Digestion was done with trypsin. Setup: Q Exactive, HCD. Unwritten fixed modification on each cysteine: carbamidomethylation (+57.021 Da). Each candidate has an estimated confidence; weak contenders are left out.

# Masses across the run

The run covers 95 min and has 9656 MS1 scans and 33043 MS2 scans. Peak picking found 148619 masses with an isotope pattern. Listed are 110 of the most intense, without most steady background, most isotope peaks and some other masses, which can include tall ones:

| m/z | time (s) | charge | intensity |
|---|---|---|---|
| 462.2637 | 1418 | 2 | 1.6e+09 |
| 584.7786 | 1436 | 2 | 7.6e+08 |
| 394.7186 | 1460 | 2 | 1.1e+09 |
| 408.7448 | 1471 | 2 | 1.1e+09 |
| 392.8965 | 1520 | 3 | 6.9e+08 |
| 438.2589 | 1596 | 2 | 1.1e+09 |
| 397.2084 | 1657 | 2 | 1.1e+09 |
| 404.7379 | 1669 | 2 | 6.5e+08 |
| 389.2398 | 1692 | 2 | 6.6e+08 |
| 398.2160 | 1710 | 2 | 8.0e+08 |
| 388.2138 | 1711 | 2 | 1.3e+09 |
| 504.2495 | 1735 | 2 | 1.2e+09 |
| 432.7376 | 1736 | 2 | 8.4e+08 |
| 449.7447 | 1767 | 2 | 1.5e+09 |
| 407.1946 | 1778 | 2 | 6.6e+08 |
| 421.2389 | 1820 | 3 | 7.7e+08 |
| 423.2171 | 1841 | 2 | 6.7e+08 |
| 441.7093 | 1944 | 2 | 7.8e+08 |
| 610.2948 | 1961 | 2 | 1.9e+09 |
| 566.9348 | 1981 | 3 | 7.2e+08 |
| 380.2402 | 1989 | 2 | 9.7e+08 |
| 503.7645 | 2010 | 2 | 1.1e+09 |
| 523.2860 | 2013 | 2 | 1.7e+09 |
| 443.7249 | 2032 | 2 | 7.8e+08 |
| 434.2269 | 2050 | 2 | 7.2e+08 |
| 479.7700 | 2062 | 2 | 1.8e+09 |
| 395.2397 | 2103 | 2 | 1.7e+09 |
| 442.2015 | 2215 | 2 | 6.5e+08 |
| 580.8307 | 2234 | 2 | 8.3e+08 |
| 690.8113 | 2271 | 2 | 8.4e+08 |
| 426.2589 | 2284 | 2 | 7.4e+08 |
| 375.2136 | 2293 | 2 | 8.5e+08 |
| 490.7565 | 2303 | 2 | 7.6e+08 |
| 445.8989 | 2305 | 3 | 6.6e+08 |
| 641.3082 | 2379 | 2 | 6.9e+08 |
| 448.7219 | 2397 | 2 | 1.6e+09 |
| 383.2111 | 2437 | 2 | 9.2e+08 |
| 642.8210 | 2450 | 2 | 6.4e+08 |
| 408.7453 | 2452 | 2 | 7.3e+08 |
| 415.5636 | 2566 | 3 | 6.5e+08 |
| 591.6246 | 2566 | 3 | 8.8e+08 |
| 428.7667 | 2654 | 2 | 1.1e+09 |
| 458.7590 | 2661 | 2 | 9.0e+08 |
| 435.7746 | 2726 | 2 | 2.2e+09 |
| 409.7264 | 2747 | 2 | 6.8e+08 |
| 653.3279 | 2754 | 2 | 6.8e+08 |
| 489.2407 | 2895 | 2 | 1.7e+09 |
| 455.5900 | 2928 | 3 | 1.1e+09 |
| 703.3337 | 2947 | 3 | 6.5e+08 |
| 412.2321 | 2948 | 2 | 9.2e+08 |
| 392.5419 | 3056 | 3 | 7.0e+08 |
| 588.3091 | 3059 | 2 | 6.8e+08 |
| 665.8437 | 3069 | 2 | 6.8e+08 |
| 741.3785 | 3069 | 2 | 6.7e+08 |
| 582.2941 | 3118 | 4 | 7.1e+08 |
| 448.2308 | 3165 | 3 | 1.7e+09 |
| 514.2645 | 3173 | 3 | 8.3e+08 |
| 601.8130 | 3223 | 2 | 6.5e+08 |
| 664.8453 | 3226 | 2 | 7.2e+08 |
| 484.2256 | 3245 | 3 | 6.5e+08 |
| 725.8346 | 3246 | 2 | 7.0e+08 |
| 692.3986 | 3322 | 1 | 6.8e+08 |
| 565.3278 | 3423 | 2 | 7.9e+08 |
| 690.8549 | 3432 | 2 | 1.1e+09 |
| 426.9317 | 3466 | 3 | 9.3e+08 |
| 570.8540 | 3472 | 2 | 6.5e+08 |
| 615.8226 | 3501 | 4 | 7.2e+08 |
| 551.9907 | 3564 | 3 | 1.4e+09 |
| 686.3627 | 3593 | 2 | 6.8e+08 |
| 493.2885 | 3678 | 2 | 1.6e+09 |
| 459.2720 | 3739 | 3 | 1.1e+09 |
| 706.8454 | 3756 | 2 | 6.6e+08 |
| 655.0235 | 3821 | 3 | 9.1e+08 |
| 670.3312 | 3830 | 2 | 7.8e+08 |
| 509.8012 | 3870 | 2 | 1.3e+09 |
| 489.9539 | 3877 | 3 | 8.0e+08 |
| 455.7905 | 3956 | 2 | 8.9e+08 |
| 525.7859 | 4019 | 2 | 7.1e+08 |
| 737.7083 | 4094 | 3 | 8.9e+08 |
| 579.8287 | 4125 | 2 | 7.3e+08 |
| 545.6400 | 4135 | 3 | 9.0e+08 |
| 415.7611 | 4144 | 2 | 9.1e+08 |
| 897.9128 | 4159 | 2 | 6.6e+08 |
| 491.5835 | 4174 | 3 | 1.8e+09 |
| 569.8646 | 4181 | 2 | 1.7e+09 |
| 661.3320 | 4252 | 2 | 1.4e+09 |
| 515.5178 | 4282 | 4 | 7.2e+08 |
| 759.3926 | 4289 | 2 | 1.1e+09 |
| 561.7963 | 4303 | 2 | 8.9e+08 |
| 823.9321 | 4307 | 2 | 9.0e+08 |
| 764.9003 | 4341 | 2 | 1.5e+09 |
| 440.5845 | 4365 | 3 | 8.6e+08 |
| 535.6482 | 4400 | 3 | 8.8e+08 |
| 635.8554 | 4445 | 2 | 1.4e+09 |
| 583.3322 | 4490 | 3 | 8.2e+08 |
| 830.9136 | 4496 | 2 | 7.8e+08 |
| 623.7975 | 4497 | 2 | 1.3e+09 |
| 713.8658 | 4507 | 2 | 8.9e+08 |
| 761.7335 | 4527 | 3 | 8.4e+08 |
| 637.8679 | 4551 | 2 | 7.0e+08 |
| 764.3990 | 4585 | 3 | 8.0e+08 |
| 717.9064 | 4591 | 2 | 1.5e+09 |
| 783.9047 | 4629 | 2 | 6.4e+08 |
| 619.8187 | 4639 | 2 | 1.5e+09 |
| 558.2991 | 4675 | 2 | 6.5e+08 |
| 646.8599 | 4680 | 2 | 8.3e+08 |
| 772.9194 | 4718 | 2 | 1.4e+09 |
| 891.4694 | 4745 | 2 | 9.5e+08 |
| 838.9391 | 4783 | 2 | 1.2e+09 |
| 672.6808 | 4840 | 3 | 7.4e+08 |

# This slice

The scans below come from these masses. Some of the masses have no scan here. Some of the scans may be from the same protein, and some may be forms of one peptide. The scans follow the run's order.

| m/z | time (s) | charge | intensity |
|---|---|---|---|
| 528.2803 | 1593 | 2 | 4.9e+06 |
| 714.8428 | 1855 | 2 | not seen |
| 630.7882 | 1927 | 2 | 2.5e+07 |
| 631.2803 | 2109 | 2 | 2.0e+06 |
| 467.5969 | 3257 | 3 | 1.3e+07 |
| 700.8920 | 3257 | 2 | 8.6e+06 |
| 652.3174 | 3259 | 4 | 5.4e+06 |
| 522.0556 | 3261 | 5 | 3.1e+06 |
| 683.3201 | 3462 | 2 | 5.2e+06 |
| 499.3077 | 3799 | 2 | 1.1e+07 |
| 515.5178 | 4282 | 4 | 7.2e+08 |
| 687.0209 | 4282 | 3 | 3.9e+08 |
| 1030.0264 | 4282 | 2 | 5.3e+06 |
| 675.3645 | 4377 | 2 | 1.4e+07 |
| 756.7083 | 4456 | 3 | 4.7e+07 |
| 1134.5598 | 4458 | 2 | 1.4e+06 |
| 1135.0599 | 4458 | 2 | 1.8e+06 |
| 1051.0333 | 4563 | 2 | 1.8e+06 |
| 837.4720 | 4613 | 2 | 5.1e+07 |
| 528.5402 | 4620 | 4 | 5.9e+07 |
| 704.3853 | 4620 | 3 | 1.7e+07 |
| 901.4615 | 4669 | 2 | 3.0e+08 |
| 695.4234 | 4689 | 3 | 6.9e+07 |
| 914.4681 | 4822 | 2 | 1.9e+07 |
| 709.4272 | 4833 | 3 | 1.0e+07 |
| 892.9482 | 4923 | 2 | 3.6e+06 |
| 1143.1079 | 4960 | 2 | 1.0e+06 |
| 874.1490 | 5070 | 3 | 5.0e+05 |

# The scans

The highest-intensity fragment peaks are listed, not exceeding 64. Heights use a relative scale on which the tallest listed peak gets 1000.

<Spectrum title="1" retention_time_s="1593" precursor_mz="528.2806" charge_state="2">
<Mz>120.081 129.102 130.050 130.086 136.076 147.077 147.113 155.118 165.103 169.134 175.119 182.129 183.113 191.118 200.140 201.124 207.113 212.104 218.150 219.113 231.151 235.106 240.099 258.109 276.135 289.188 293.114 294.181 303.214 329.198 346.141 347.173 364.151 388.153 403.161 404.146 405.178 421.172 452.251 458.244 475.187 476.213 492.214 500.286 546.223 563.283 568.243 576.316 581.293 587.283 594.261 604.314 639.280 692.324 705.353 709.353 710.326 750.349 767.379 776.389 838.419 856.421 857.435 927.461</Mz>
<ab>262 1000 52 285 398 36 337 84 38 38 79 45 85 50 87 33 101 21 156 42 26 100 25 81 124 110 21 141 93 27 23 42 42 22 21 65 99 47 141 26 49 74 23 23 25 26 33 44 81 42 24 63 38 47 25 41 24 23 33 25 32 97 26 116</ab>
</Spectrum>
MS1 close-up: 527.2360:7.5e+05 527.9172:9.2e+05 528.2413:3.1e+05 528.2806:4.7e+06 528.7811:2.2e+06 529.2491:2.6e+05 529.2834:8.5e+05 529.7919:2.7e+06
Ions assigned:
y1	147.113
y2	218.150
y3	289.188
y4	452.251
y5	581.293
y6	709.353
y7	856.421
y8	927.461
b2	200.140
b5	604.314
b6	767.379
y1-18	129.102
y1-17	130.086
y2-17	201.124
y5-18	563.283
y6-17	692.324
b2-18	182.129
b2-17	183.113
b3-18	329.198
b4-17	458.244
b5-17	587.283
b6-17	750.349
a5	576.316
internal AF-28	191.118
internal YA-28	207.113
internal AF	219.113
internal YA	235.106
internal QE-18	240.099
internal QE	258.109
internal FQ	276.135
internal EY	293.114
internal EYA-18	346.141
internal AFQ	347.173
internal EYA	364.151
internal QEY-18	403.161
internal FQE	405.178
internal QEY	421.172
internal AFQE	476.213
internal FQEY	568.243
immonium F	120.081
immonium Y	136.076
Peptide call: KAFQEYAAK (99%)

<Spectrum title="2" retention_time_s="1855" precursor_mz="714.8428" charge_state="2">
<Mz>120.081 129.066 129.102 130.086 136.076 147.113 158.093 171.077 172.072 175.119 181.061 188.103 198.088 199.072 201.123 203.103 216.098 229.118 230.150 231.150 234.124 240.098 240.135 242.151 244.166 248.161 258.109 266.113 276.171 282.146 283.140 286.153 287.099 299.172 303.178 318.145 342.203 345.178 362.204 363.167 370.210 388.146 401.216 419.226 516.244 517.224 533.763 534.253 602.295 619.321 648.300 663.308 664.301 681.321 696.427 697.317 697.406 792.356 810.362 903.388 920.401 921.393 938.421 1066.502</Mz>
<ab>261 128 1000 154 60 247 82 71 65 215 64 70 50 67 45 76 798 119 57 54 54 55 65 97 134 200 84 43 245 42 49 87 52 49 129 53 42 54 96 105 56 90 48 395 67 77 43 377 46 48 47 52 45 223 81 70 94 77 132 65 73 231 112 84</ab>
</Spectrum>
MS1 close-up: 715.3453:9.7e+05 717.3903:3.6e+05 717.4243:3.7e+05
Ions assigned:
y1	147.113
y2	248.161
y3	362.204
y4	419.226
y5	534.253
y6	681.321
y7	810.362
y8	938.421
y9^2	533.763
b2	216.098
b3	363.167
b5	619.321
y1-18	129.102
y1-17	130.086
y2-18	230.150
y3-17	345.178
y4-18	401.216
y5-18	516.244
y5-17	517.224
y6-18	663.308
y6-17	664.301
y7-18	792.356
y8-17	921.393
b2-18	198.088
b2-17	199.072
b5-17	602.295
a2	188.103
internal GN	172.072
internal QE-18	240.098
internal QE	258.109
internal FK	276.171
internal N[+0.9840]GN	287.099
internal N[+0.9840]GNT	388.146
immonium F	120.081
Peptide call: TNFKQEFN[+0.9840]GNTK (99%)

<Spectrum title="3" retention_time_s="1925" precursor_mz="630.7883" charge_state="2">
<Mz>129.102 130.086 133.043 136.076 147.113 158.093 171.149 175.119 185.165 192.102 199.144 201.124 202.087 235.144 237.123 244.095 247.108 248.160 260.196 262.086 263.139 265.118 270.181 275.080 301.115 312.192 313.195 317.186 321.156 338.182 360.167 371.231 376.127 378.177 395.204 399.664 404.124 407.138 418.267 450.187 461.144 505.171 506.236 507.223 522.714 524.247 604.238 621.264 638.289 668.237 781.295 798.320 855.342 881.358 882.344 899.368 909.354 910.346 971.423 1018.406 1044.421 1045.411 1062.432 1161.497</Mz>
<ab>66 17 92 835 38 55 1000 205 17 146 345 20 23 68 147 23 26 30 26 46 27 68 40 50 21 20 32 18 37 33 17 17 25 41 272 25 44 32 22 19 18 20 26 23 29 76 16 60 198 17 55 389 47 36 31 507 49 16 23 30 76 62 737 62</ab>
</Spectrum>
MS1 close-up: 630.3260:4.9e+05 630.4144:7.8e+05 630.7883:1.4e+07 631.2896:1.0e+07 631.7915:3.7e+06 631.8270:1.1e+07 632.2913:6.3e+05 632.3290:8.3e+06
Ions assigned:
y1	175.119
y2	338.182
y3	395.204
y4	524.247
y5	638.289
y6	798.320
y6^2	399.664
y7	899.368
y7^2	450.187
y8	1062.432
y9	1161.497
b2	199.144
y1-17	158.093
y2-17	321.156
y3-17	378.177
y4-18	506.236
y4-17	507.223
y5-17	621.264
y6-17	781.295
y7-18	881.358
y7-17	882.344
y8-18	1044.421
y8-17	1045.411
y8-18^2	522.714
a2	171.149
internal VY-28	235.144
internal YT-28	237.123
internal NE	244.095
internal YT-18	247.108
internal TC	262.086
internal VY	263.139
internal YT	265.118
internal CN	275.080
internal NEG	301.115
internal TCN	376.127
internal CNE	404.124
internal CNEG	461.144
internal TCNE	505.171
immonium C(cam)	133.043
immonium Y	136.076
Peptide call: VVYTCNEGYR (99%)

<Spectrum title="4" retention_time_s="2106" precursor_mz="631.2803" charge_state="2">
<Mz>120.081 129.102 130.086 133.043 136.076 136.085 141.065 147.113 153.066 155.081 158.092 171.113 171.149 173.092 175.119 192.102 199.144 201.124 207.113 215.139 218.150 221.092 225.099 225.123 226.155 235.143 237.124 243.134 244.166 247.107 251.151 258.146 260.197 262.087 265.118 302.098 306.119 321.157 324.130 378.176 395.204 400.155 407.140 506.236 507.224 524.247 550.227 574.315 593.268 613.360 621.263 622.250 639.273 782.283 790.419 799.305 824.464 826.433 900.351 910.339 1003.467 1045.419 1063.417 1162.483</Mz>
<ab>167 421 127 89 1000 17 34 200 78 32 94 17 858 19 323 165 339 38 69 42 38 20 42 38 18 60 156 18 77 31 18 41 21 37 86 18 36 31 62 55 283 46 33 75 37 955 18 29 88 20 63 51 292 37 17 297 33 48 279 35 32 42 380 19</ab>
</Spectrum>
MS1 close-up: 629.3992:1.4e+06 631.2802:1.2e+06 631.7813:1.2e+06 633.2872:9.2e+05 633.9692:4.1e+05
Against scan 3, this peptide measures about 0.98 Da heavier. Shared peaks include that scan's b2, y1, y3 and y4. Moved by the same mass, divided by the ion's charge: that scan's y5 to 639.273, y6 to 799.305, y6^2 to 400.155, y7 to 900.351, y8 to 1063.417.
Ions assigned:
y1	175.119
y3	395.204
y4	524.247
y5	639.273
y6	799.305
y6^2	400.155
y7	900.351
y8	1063.417
y9	1162.483
b2	199.144
y1-17	158.092
y2-17	321.157
y3-17	378.176
y4-18	506.236
y4-17	507.224
y5-18	621.263
y5-17	622.250
y6-17	782.283
a2	171.149
internal GY	221.092
internal YT-28	237.124
internal YT-18	247.107
internal TC	262.087
internal YT	265.118
internal N[+0.9840]EG	302.098
immonium C(cam)	133.043
immonium Y	136.076
Peptide call: VVYTCN[+0.9840]EGYR (99%)

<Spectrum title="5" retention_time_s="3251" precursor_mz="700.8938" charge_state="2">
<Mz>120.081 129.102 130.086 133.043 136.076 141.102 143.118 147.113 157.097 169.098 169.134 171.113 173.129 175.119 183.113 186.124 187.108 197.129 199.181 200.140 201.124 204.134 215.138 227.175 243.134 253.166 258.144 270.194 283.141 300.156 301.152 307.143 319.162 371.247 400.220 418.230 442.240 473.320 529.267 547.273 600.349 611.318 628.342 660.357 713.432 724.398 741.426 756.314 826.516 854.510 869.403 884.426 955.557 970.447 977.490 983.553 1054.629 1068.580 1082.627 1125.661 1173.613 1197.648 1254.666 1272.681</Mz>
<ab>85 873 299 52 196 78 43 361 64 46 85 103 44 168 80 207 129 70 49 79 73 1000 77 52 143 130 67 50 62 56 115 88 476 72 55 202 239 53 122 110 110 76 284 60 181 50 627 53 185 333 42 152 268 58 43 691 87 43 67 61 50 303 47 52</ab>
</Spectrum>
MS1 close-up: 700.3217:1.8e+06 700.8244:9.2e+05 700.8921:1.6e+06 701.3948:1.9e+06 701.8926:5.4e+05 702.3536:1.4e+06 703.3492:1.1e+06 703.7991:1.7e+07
Ions assigned:
y1	147.113
y2	204.134
y3	319.162
y4	418.230
y5	547.273
y6	660.357
b2	270.194
b4	442.240
b6	628.342
b7	741.426
b8	854.510
b9	983.553
b10	1082.627
b11	1197.648
b12	1254.666
y1-18	129.102
y1-17	130.086
y2-18	186.124
y2-17	187.108
y3-18	301.152
y4-18	400.220
b2-17	253.166
b6-17	611.318
b7-17	724.398
a6	600.349
a7	713.432
a8	826.516
a9	955.557
a10	1054.629
internal LL-28	199.181
internal LE-28	215.138
internal LL	227.175
internal LE	243.134
Peptide call: IRGDSVLLEVDGK (99%)

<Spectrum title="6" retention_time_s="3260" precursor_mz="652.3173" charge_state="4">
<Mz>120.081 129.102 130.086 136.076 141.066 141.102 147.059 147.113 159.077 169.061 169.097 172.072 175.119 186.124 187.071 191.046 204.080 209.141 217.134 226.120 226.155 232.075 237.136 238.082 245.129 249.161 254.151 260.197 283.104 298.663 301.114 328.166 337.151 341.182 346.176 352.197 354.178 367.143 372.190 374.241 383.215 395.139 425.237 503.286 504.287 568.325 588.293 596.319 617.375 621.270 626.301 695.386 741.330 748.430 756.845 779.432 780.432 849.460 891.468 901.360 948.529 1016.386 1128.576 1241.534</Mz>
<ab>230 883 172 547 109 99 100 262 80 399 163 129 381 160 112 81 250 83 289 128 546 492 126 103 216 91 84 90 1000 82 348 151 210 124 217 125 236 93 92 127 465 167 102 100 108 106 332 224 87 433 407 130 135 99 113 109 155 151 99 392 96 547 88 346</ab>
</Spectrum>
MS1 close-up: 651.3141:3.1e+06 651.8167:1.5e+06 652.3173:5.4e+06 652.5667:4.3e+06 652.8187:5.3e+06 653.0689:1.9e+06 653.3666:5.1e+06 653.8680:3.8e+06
Ions assigned:
y1	175.119
y3	383.215
y6	626.301
y7	741.330
y8	901.360
y9	1016.386
y11	1241.534
y11^2	621.270
y14^2	756.845
b2	187.071
b3	301.114
b2-18	169.061
b3-18	283.104
a2	159.077
internal PFT-18	328.166
internal PKN[+0.9840]	341.182
internal PFT	346.176
internal TLH	352.197
internal PFTLH	596.319
internal PFTLHV	695.386
immonium F	120.081
Peptide call: EGNVPFTLHVATVPKN[+0.9840]CDGADAHR (90%)

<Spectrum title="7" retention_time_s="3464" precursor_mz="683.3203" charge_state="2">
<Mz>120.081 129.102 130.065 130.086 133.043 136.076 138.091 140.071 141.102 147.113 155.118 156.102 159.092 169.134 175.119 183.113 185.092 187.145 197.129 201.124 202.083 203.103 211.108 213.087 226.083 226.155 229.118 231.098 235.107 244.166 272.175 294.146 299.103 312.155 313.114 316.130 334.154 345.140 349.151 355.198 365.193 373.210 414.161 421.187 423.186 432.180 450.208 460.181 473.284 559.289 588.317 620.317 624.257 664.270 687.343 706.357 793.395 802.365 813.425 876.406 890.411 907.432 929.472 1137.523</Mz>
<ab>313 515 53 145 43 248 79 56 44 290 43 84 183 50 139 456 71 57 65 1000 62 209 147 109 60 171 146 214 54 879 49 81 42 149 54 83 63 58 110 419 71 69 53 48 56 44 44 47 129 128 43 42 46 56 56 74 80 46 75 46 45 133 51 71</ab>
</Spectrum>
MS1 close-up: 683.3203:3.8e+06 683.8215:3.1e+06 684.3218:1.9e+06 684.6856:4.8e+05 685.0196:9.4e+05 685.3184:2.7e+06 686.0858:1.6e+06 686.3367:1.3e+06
Ions assigned:
y1	147.113
y2	244.166
y3	373.210
y4	559.289
y5	706.357
y6	793.395
y7	907.432
y9	1137.523
b2	229.118
y1-18	129.102
y1-17	130.086
y2-18	226.155
y3-18	355.198
y7-17	890.411
b2-18	211.108
b3-18	312.155
a2	201.124
internal NS	202.083
internal TE-28	203.103
internal TE-18	213.087
internal TE	231.098
internal SF	235.107
internal WE	316.130
internal FW	334.154
internal TEN	345.140
internal NSF	349.151
internal SFW	421.187
immonium F	120.081
immonium W	159.092
Peptide call: EVTENSFWEPK (99%)

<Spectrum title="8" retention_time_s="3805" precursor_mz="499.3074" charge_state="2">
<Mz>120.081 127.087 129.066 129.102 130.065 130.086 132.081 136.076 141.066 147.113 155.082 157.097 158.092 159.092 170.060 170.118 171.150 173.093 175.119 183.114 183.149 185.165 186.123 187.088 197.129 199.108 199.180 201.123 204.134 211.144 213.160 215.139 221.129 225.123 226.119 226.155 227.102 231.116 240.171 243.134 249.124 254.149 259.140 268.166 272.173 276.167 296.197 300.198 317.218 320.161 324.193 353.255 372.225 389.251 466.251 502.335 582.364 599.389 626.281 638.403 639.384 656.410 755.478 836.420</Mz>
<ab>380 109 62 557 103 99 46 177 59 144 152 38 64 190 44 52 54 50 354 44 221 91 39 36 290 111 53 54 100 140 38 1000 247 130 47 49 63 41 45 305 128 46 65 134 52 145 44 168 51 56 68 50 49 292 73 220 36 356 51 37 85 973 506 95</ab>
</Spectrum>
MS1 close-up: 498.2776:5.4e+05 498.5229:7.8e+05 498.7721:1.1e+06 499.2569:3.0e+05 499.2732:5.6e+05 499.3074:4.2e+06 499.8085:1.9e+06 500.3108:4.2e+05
Ions assigned:
y1	175.119
y2	276.167
y3	389.251
y4	502.335
y5	599.389
y5^2	300.198
y6	656.410
y7	755.478
b2	243.134
y1-17	158.092
y2-17	259.140
y3-17	372.225
y5-17	582.364
y6-18	638.403
y6-17	639.384
b2-18	225.123
b3-18	324.193
a2	215.139
internal GP-28	127.087
internal VG-28	129.102
internal GP	155.082
internal VG	157.097
internal PL-28	183.149
internal LV-28	185.165
internal PL	211.144
internal LV	213.160
internal VGP	254.149
internal GPL	268.166
Peptide call: ELVGPLLTR (99%)

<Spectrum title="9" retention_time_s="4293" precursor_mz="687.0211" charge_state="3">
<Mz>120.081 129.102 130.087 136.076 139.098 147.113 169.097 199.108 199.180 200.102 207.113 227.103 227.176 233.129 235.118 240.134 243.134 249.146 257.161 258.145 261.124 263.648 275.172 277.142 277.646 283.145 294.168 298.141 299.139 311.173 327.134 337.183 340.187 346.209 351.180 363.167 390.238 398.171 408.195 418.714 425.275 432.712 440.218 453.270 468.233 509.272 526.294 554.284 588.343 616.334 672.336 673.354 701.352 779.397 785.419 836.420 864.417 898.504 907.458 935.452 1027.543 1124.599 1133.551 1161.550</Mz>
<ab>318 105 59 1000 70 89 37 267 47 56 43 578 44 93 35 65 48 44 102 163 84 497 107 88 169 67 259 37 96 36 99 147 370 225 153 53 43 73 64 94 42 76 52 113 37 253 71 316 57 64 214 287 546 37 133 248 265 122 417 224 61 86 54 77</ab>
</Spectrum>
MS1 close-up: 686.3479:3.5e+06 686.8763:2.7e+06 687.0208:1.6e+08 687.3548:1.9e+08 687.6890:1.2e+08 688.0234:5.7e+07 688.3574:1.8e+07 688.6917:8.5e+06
Ions assigned:
y1	147.113
y2	275.172
y3	346.209
y4	509.272
y5	672.336
y6	785.419
y7	898.504
y8	1027.543
y9	1124.599
b2	294.168
b4	554.284
b4^2	277.646
b5	701.352
b5^2	351.180
b6	864.417
b6^2	432.712
b7	935.452
b7^2	468.233
b9	1161.550
y1-18	129.102
y1-17	130.087
y2-18	257.161
y2-17	258.145
b2-17	277.142
a5	673.354
a6	836.420
a7	907.458
a9	1133.551
internal AP	169.097
internal PE-28	199.108
internal LL-28	199.180
internal AQ	200.102
internal PE	227.103
internal LL	227.176
internal PY-28	233.129
internal HP	235.118
internal EL	243.134
internal PY	261.124
internal APE	298.141
internal YY-28	299.139
internal YY	327.134
internal PEL	340.187
internal YAQ	363.167
internal LLY	390.238
internal YYA	398.171
internal PYF	408.195
internal LYY	440.218
internal PELL	453.270
internal PELLY	616.334
internal PELLYY	779.397
immonium F	120.081
immonium Y	136.076
Peptide call: RHPYFYAPELLYYAQK (99%)

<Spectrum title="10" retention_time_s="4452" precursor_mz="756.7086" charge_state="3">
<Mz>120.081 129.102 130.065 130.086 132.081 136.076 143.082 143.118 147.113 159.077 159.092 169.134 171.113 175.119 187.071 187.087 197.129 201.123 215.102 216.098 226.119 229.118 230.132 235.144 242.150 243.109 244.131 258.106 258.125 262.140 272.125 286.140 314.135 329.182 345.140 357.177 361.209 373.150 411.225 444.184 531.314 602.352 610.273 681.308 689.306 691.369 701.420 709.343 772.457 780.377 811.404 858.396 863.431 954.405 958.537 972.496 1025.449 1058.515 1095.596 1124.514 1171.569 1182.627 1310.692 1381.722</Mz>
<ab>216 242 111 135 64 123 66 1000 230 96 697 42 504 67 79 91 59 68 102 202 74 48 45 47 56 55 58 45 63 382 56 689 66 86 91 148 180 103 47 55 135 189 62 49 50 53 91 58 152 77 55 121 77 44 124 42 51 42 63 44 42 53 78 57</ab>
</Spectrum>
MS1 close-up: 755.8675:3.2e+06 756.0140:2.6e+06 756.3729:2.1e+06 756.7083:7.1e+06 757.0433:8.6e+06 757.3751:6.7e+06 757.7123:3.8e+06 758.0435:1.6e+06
Ions assigned:
y1	147.113
y2	262.140
y3	361.209
y5	531.314
y6	602.352
y7	701.420
y8	772.457
y9	958.537
y10	1095.596
y11	1182.627
y13	1310.692
y14	1381.722
y14^2	691.369
y17^2	863.431
b2	171.113
b3	286.140
b4	357.177
y1-18	129.102
y1-17	130.086
y2-18	244.131
y16-17^2	811.404
a2	143.118
a4	329.182
internal AS	159.077
internal DA	187.071
internal VD	215.102
internal SQ	216.098
internal AVA	242.150
internal AW	258.125
internal SQE	345.140
internal DAW	373.150
immonium W	159.092
Peptide call: AVDAWSQEAGASHWAVAGLVDK (99%)

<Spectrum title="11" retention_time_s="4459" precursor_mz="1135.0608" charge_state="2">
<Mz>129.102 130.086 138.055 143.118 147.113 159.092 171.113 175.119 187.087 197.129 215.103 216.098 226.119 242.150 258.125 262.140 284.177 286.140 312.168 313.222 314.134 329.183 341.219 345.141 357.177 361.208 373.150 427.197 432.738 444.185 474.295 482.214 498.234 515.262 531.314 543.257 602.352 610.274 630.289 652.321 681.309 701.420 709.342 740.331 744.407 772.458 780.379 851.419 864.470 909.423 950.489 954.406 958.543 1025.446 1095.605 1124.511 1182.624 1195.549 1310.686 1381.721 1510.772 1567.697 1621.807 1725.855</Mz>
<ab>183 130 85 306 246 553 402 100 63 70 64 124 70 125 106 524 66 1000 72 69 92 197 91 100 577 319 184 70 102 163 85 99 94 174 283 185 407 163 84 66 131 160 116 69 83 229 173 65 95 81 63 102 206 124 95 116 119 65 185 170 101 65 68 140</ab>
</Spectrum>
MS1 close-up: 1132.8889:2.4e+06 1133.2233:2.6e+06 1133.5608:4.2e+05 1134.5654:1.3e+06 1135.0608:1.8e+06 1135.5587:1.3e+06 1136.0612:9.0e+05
Ions assigned:
y1	147.113
y2	262.140
y3	361.208
y4	474.295
y5	531.314
y6	602.352
y7	701.420
y8	772.458
y9	958.543
y10	1095.605
y11	1182.624
y13	1310.686
y14	1381.721
y15	1510.772
y17	1725.855
b2	171.113
b3	286.140
b4	357.177
b5	543.257
b6	630.289
b15	1567.697
y1-18	129.102
y1-17	130.086
y16-17	1621.807
b7-18	740.331
a2	143.118
a4	329.183
a5	515.262
internal VD	215.103
internal SQ	216.098
internal AVA	242.150
internal AW	258.125
internal VAGL	341.219
internal SQE	345.141
internal DAW	373.150
internal ASHW	482.214
immonium W	159.092
Peptide call: AVDAWSQEAGASHWAVAGLVDK via the M+1 peak (99%)

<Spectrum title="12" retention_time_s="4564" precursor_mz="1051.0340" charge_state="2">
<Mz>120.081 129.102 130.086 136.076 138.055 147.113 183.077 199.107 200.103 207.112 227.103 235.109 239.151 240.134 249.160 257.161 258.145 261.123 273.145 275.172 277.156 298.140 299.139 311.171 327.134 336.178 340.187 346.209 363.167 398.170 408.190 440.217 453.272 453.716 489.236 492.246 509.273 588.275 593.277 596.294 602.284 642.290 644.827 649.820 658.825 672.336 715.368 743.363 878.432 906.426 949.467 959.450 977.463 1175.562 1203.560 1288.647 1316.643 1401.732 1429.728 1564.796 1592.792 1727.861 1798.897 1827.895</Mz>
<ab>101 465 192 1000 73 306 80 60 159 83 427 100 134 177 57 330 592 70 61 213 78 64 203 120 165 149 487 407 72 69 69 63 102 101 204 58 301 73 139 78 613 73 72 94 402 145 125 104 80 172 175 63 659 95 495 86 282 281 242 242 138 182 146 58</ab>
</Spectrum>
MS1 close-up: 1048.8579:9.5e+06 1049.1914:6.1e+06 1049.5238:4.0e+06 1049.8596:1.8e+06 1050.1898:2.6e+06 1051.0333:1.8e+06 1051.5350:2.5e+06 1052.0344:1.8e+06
Ions assigned:
y1	147.113
y2	275.172
y3	346.209
y4	509.273
y5	672.336
b2	336.178
b4	596.294
b5	743.363
b6	906.426
b7	977.463
b9	1203.560
b9^2	602.284
b10	1316.643
b10^2	658.825
b11	1429.728
b11^2	715.368
b12	1592.792
b13^2	878.432
y1-18	129.102
y1-17	130.086
y2-18	257.161
y2-17	258.145
y4-17	492.246
b7-18	959.450
b9-18^2	593.277
b10-18^2	649.820
a7	949.467
a9	1175.562
a10	1288.647
a11	1401.732
a12	1564.796
internal PE-28	199.107
internal AQ	200.103
internal YA-28	207.112
internal PE	227.103
internal YA	235.109
internal LY-28	249.160
internal PY	261.123
internal LY	277.156
internal APE	298.140
internal YY-28	299.139
internal YY	327.134
internal PEL	340.187
internal YAQ	363.167
internal YYA	398.170
internal PYF	408.190
internal LYY	440.217
internal PELL	453.272
internal PYFYA	642.290
immonium F	120.081
immonium Y	136.076
Peptide call: [+42.0106]-RHPYFYAPELLYYAQK (35%) or something unlisted (65%)

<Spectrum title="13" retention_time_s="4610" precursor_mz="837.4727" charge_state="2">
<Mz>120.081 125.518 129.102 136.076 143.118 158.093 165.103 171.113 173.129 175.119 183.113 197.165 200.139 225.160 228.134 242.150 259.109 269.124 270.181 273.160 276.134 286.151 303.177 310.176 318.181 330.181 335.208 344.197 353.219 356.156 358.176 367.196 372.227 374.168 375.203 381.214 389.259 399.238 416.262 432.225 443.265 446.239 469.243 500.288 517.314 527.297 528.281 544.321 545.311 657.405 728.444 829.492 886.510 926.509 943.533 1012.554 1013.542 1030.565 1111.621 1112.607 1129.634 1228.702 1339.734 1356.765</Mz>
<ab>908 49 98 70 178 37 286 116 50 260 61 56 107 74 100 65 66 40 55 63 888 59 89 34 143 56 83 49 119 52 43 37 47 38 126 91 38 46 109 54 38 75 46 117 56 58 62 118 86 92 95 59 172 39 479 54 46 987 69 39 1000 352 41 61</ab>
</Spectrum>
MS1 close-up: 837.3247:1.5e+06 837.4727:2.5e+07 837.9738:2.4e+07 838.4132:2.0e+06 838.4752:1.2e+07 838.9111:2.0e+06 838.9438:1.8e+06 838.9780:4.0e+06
Ions assigned:
y1	175.119
y2	303.177
y3	416.262
y4	544.321
y5	657.405
y6	728.444
y7	829.492
y8	886.510
y9	943.533
y10	1030.565
y11	1129.634
y12	1228.702
y13	1356.765
b2	171.113
b3	318.181
b4	446.239
b5	545.311
y1-17	158.093
y2-17	286.151
y3-17	399.238
y9-17	926.509
y10-18	1012.554
y10-17	1013.542
y11-18	1111.621
y13-17	1339.734
b5-18	527.297
b5-17	528.281
b12-18	1112.607
a2	143.118
a5	517.314
internal QV-28	200.139
internal QV	228.134
internal LQ	242.150
internal FQ	276.134
internal FQV	375.203
immonium F	120.081
Peptide call: GIFQVVSGGTALQLQR (99%)

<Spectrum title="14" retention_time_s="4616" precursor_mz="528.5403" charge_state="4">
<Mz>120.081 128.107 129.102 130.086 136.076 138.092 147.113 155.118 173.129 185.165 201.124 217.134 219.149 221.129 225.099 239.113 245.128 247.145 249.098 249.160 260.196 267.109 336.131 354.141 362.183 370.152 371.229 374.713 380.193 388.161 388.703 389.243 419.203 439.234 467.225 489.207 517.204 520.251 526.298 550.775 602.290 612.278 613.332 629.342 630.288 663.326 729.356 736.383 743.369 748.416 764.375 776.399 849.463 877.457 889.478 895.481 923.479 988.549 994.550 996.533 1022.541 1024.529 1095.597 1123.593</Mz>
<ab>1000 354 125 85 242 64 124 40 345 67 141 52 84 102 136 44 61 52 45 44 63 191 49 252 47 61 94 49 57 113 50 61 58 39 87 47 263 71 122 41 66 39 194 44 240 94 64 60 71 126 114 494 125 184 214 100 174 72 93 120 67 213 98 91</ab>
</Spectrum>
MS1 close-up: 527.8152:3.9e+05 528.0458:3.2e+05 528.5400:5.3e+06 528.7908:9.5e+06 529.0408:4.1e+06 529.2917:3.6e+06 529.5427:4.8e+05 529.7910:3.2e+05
Ions assigned:
y1	147.113
y3	389.243
y4	526.298
y5	613.332
y6	776.399
y6^2	388.703
y7	889.478
y8	988.549
b2	201.124
b9	1123.593
y1-18	129.102
y1-17	130.086
y3-18	371.229
y6-17^2	380.193
b5-17	602.290
a2	173.129
a9	1095.597
internal PF-28	217.134
internal FV-28	219.149
internal SH	225.099
internal PF	245.128
internal FV	247.145
internal YSH-18	370.152
internal YSH	388.161
internal FDR	419.203
internal SHE[+14.0157]V	467.225
internal TFDR	520.251
immonium F	120.081
immonium Y	136.076
Peptide call: VTFDRPFLFVIYSHE[+14.0157]VK (75%) or something unlisted (25%)

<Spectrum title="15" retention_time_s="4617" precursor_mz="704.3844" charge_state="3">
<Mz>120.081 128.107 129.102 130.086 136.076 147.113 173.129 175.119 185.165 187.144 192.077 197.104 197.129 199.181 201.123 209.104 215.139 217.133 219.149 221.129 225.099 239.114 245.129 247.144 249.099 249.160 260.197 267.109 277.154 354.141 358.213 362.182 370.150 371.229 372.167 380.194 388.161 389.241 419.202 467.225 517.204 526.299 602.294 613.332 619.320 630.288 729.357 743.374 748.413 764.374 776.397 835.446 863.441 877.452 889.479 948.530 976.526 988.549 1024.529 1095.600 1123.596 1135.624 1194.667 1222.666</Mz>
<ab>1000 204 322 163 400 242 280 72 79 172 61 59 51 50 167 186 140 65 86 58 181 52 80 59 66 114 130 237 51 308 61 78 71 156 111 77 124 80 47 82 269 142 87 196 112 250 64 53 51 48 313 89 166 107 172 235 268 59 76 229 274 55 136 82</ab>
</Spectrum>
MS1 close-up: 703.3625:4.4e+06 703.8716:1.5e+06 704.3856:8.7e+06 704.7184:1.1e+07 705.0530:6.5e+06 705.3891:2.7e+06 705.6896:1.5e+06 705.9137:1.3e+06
Ions assigned:
y1	147.113
y3	389.241
y4	526.299
y5	613.332
y6	776.397
y7	889.479
y8	988.549
y9	1135.624
b2	201.123
b5	619.320
b7	863.441
b8	976.526
b9	1123.596
b10	1222.666
y1-18	129.102
y1-17	130.086
y3-18	371.229
b5-17	602.294
a2	173.129
a7	835.446
a8	948.530
a9	1095.600
a10	1194.667
internal SH-28	197.104
internal PF-28	217.133
internal FV-28	219.149
internal SH	225.099
internal PF	245.129
internal FV	247.144
internal IY-28	249.160
internal IY	277.154
internal PFL	358.213
internal HE[+14.0157]V-18	362.182
internal YSH-18	370.150
internal HE[+14.0157]V	380.194
internal YSH	388.161
internal FDR	419.202
internal SHE[+14.0157]V	467.225
immonium F	120.081
immonium Y	136.076
Peptide call: VTFDRPFLFVIYSHE[+14.0157]VK (65%) or something unlisted (35%)

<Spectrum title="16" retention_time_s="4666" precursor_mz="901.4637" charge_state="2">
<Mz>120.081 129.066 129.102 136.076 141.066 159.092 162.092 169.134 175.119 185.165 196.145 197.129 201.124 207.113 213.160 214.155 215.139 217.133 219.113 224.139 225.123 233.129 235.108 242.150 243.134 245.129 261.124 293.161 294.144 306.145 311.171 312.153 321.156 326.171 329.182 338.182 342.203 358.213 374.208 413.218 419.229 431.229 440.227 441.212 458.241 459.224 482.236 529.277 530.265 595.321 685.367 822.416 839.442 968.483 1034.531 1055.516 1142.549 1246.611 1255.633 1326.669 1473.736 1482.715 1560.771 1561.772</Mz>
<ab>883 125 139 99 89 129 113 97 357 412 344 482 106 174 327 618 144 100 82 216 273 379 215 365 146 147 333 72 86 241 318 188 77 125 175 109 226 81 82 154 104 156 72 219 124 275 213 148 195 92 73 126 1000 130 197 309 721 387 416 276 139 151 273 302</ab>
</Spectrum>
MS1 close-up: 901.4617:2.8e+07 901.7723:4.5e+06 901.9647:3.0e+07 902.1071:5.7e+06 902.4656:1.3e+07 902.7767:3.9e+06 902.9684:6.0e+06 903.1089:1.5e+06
Ions assigned:
y1	175.119
y2	338.182
y4	482.236
y5	595.321
y7	839.442
y8	968.483
y9	1055.516
y10	1142.549
y11	1255.633
y12	1326.669
y13	1473.736
y14	1560.771
b2	242.150
b3	329.182
y2-17	321.156
y7-17	822.416
b2-18	224.139
b2-17	225.123
b3-18	311.171
b3-17	312.153
b4-18	458.241
b4-17	459.224
b5-18	529.277
b5-17	530.265
a2	214.155
internal LS	201.124
internal SF-28	207.113
internal PF-28	217.133
internal FA	219.113
internal SF	235.108
internal PF	245.129
internal SFA	306.145
internal PFL	358.213
internal LSFA	419.229
immonium F	120.081
immonium Y	136.076
y14 13C	1561.772
Peptide call: QLSFALSSEPFLGSYR (99%)

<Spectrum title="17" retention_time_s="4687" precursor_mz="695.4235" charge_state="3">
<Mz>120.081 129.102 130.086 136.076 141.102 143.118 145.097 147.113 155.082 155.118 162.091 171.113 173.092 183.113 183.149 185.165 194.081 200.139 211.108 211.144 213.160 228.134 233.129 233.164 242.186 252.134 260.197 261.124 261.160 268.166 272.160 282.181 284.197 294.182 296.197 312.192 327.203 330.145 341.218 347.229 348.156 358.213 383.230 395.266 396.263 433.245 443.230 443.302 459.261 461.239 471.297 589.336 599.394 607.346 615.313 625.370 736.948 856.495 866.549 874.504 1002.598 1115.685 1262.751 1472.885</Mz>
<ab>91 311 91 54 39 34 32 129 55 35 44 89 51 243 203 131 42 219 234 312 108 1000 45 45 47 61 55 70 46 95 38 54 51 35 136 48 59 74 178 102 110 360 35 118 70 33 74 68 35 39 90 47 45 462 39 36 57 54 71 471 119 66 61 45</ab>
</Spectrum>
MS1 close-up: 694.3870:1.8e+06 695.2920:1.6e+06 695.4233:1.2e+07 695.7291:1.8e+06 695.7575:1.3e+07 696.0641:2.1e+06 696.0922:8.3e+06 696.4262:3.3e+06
Ions assigned:
y1	147.113
y2	260.197
y3	347.229
y5	607.346
y8	874.504
y9	1002.598
y10	1115.685
y11	1262.751
y13	1472.885
y13^2	736.948
b2	228.134
b3	341.218
y1-18	129.102
y1-17	130.086
y2-18	242.186
y5-18	589.336
y8-18	856.495
b2-17	211.108
a2	200.139
internal VA-28	143.118
internal AT-28	145.097
internal PG	155.082
internal VA	171.113
internal AT	173.092
internal PL-28	183.149
internal LV-28	185.165
internal PL	211.144
internal LV	213.160
internal PY-28	233.129
internal LF-28	233.164
internal PY	261.124
internal LF	261.160
internal PGI	268.166
internal VAT	272.160
internal LVA	284.197
internal TPL-18	294.182
internal TPL	312.192
internal NLV	327.203
internal PYS-18	330.145
internal PYS	348.156
internal PLF	358.213
internal ATPL	383.230
internal LKPG	396.263
internal TPLF	459.261
internal IPYS	461.239
internal PLFL	471.297
internal PLFLK	599.394
internal PGIPYS	615.313
immonium F	120.081
immonium Y	136.076
Peptide call: LNLVATPLFLKPGIPYSIK (99%)

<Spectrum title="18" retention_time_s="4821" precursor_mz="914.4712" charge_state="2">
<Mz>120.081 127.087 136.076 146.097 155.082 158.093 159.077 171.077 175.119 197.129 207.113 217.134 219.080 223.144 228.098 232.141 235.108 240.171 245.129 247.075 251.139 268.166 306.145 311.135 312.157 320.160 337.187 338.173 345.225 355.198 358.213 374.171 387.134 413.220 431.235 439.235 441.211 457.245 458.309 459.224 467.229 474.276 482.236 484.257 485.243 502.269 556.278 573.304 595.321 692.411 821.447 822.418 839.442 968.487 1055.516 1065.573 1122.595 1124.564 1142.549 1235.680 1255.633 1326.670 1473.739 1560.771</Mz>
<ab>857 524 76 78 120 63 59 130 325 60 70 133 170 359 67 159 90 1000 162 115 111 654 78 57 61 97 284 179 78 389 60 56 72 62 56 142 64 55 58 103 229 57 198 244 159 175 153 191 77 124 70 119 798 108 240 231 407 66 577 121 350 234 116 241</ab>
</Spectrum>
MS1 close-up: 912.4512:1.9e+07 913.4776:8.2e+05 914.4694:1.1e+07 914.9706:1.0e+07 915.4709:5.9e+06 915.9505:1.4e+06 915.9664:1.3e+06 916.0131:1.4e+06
Compared with scan 16, this peptide measures about 26.01 Da heavier. Shared peaks include scan 16's y7, y8, y9, y10, y11, y12, y13 and y14. Moved by the same mass: that scan's b2 to 268.166, b3 to 355.198.
Ions assigned:
y1	175.119
y4	482.236
y5	595.321
y7	839.442
y8	968.487
y9	1055.516
y10	1142.549
y11	1255.633
y12	1326.670
y13	1473.739
y14	1560.771
b1	155.082
b2	268.166
b3	355.198
b4	502.269
b5	573.304
y1-17	158.093
y7-17	822.418
b2-17	251.139
b3-18	337.187
b3-17	338.173
b4-18	484.257
b4-17	485.243
b5-17	556.278
a1	127.087
a2	240.171
internal SF-28	207.113
internal PF-28	217.134
internal SF	235.108
internal PF	245.129
internal SFA	306.145
internal PFL	358.213
internal EPF	374.171
immonium F	120.081
immonium Y	136.076
Peptide call: [+26.0157]-QLSFALSSEPFLGSYR (90%)

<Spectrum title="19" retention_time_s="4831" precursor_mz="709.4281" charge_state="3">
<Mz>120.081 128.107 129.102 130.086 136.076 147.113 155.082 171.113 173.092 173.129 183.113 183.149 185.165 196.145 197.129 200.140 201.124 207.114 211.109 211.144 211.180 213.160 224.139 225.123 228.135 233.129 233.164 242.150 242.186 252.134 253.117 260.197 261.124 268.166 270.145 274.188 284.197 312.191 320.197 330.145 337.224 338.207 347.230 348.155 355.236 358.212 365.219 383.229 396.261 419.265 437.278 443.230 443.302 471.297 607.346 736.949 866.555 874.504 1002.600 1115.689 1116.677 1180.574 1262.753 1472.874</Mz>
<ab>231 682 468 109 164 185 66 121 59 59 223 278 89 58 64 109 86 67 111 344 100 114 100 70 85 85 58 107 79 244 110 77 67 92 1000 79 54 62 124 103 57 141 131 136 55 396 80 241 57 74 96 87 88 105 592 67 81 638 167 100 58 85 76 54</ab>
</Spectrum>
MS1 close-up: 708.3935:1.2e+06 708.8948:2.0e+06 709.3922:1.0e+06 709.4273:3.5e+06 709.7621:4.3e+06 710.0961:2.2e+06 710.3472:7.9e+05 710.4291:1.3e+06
Against scan 17, this peptide measures about 42.01 Da heavier. Recurring here: scan 17's y2, y3, y5, y8, y9, y10, y11 and y13^2. Shifted by that mass: scan 17's b2 to 270.145, b3 to 383.229.
Ions assigned:
y1	147.113
y2	260.197
y3	347.230
y5	607.346
y8	874.504
y9	1002.600
y10	1115.689
y11	1262.753
y13^2	736.949
b2	270.145
b3	383.229
y1-18	129.102
y1-17	130.086
y2-18	242.186
b2-18	252.134
b2-17	253.117
b3-18	365.219
a1	128.107
a2	242.150
a3	355.236
internal PG	155.082
internal VA	171.113
internal AT	173.092
internal SI-28	173.129
internal SI-18	183.113
internal PL-28	183.149
internal LV-28	185.165
internal NL-28	200.140
internal SI	201.124
internal PL	211.144
internal LV	213.160
internal NL	228.135
internal PY-28	233.129
internal PY	261.124
internal PGI	268.166
internal LVA	284.197
internal TPL	312.191
internal PYS-18	330.145
internal PYS	348.155
internal PLF	358.212
internal LKPG	396.261
internal PLFL	471.297
immonium F	120.081
immonium Y	136.076
Peptide call: [+42.0106]-LNLVATPLFLKPGIPYSIK (75%) or something unlisted (25%)

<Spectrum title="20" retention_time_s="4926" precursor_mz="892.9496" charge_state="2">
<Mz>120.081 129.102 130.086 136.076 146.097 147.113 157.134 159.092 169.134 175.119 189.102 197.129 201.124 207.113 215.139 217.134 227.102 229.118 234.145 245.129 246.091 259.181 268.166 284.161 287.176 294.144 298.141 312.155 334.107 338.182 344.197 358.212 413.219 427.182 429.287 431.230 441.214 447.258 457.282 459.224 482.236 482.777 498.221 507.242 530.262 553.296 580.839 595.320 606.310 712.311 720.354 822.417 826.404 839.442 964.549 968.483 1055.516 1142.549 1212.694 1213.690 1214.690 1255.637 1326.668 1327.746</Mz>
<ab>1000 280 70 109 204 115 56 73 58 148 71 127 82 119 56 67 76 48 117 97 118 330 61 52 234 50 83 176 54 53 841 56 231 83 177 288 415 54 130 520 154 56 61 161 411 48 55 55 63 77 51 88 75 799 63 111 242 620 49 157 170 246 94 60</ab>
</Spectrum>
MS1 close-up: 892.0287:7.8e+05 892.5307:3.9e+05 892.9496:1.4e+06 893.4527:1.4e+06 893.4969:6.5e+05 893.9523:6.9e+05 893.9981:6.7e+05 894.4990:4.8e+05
Compared with scan 16, the neutral mass is about 17.03 Da lighter. Shared peaks include that scan's y4, y5, y7, y8, y9, y10, y11 and y12. Shifted by that mass: scan 16's b3 to 312.155.
Ions assigned:
y1	175.119
y2	338.182
y4	482.236
y5	595.320
y7	839.442
y8	968.483
y9	1055.516
y10	1142.549
y11	1255.637
y12	1326.668
b3	312.155
b4	459.224
b5	530.262
y7-17	822.417
b2-18	207.113
b3-18	294.144
b4-18	441.214
a2	197.129
a3	284.161
a4	431.230
internal LS	201.124
internal PF-28	217.134
internal EP	227.102
internal PF	245.129
internal PFL	358.212
immonium F	120.081
immonium Y	136.076
Peptide call: [-17.0265]-QLSFALSSEPFLGSYR (99%)

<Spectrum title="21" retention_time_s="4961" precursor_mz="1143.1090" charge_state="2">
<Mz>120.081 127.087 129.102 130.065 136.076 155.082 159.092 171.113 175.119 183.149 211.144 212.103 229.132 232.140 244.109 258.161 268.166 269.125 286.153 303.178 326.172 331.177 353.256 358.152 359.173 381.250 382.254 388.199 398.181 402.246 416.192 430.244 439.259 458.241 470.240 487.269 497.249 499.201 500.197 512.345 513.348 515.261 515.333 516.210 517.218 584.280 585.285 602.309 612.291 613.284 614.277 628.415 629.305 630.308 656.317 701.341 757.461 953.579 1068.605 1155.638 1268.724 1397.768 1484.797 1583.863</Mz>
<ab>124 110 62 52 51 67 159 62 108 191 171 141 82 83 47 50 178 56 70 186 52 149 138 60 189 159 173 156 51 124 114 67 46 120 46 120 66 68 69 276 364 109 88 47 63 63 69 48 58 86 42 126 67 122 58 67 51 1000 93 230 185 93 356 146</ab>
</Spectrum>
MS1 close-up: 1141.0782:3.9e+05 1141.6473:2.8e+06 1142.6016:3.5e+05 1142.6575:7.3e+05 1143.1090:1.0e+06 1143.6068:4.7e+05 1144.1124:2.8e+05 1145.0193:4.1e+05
Ions assigned:
y1	175.119
y2	232.140
y3	303.178
y4	402.246
y5	515.333
y6	628.415
y7	757.461
y9	953.579
y10	1068.605
y11	1155.638
y12	1268.724
y13	1397.768
y14	1484.797
y15	1583.863
b2	286.153
b5	497.249
b7	701.341
a2	258.161
internal GP-28	127.087
internal GP	155.082
internal VA	171.113
internal GPG	212.103
internal WG	244.109
internal GPGG	269.125
internal PVE	326.172
internal PGGF	359.173
internal WGPG	398.181
internal PVEL	439.259
internal PGGFV	458.241
immonium F	120.081
immonium W	159.092
Peptide call: VWGPGGFVSELSDPVELLVAGR via the M+1 peak (99%)

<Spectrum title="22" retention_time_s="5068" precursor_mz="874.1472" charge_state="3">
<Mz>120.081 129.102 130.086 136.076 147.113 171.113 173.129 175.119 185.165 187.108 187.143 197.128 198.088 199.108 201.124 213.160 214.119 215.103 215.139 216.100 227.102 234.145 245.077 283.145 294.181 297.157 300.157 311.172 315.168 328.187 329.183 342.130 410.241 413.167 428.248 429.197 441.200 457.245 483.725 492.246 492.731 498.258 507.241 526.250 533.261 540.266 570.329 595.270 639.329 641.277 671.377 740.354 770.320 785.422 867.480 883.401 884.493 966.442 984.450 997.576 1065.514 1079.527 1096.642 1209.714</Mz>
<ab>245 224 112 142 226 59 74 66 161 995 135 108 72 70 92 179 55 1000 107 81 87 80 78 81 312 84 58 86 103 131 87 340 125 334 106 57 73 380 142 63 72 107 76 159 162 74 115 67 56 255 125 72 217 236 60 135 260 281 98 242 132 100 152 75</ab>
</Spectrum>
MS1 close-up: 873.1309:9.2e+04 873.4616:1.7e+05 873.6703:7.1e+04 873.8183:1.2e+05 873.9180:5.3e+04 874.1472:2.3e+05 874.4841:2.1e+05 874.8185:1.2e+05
Ions assigned:
y1	147.113
y2	294.181
y3	457.245
y4	570.329
y5	671.377
y6	785.422
y7	884.493
y8	997.576
y9	1096.642
b2	215.103
b3	328.187
b7	740.354
y1-18	129.102
y1-17	130.086
a2	187.108
internal TV-28	173.129
internal VL-28	185.165
internal LT-28	187.143
internal LT-18	197.128
internal NT-18	198.088
internal PE-28	199.108
internal TV	201.124
internal VL	213.160
internal VN	214.119
internal LT	215.139
internal NT	216.100
internal PE	227.102
internal ED	245.077
internal VNT-18	297.157
internal DAI	300.157
internal NTI-18	311.172
internal VNT	315.168
internal NTI	329.183
internal PED	342.130
internal PEDA	413.167
internal LVNT	428.248
internal EDAI	429.197
internal NTIY	492.246
internal PEDAI	526.250
internal PEDAID	641.277
immonium F	120.081
immonium Y	136.076
Peptide call: DVLPEDAIDELTVLVLVNTIYFK via the M+1 peak (99%)

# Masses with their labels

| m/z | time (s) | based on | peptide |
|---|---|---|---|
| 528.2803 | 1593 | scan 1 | KAFQEYAAK |
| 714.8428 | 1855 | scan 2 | TNFKQEFN[+0.9840]GNTK |
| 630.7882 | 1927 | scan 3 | VVYTCNEGYR |
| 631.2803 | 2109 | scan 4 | VVYTCN[+0.9840]EGYR |
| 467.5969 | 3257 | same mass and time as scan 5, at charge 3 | IRGDSVLLEVDGK |
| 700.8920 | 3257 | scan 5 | IRGDSVLLEVDGK |
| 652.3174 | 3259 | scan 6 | EGNVPFTLHVATVPKN[+0.9840]CDGADAHR |
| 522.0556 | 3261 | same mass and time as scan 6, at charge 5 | EGNVPFTLHVATVPKN[+0.9840]CDGADAHR |
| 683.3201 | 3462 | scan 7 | EVTENSFWEPK |
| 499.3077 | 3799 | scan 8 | ELVGPLLTR |
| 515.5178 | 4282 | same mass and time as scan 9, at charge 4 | RHPYFYAPELLYYAQK |
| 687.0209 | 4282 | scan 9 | RHPYFYAPELLYYAQK |
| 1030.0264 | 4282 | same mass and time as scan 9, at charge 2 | RHPYFYAPELLYYAQK |
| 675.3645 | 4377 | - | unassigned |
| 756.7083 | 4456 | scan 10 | AVDAWSQEAGASHWAVAGLVDK |
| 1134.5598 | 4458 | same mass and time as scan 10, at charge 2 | AVDAWSQEAGASHWAVAGLVDK |
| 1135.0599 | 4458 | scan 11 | AVDAWSQEAGASHWAVAGLVDK via the M+1 peak |
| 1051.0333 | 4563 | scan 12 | [+42.0106]-RHPYFYAPELLYYAQK (only a guess) |
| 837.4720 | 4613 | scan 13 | GIFQVVSGGTALQLQR |
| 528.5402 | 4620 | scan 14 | VTFDRPFLFVIYSHE[+14.0157]VK (uncertain) |
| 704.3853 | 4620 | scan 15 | VTFDRPFLFVIYSHE[+14.0157]VK (uncertain) |
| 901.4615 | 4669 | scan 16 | QLSFALSSEPFLGSYR |
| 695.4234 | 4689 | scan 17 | LNLVATPLFLKPGIPYSIK |
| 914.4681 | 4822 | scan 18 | [+26.0157]-QLSFALSSEPFLGSYR |
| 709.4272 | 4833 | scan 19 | [+42.0106]-LNLVATPLFLKPGIPYSIK (uncertain) |
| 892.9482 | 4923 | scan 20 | [-17.0265]-QLSFALSSEPFLGSYR |
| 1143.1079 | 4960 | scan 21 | VWGPGGFVSELSDPVELLVAGR via the M+1 peak |
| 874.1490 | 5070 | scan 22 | DVLPEDAIDELTVLVLVNTIYFK via the M+1 peak |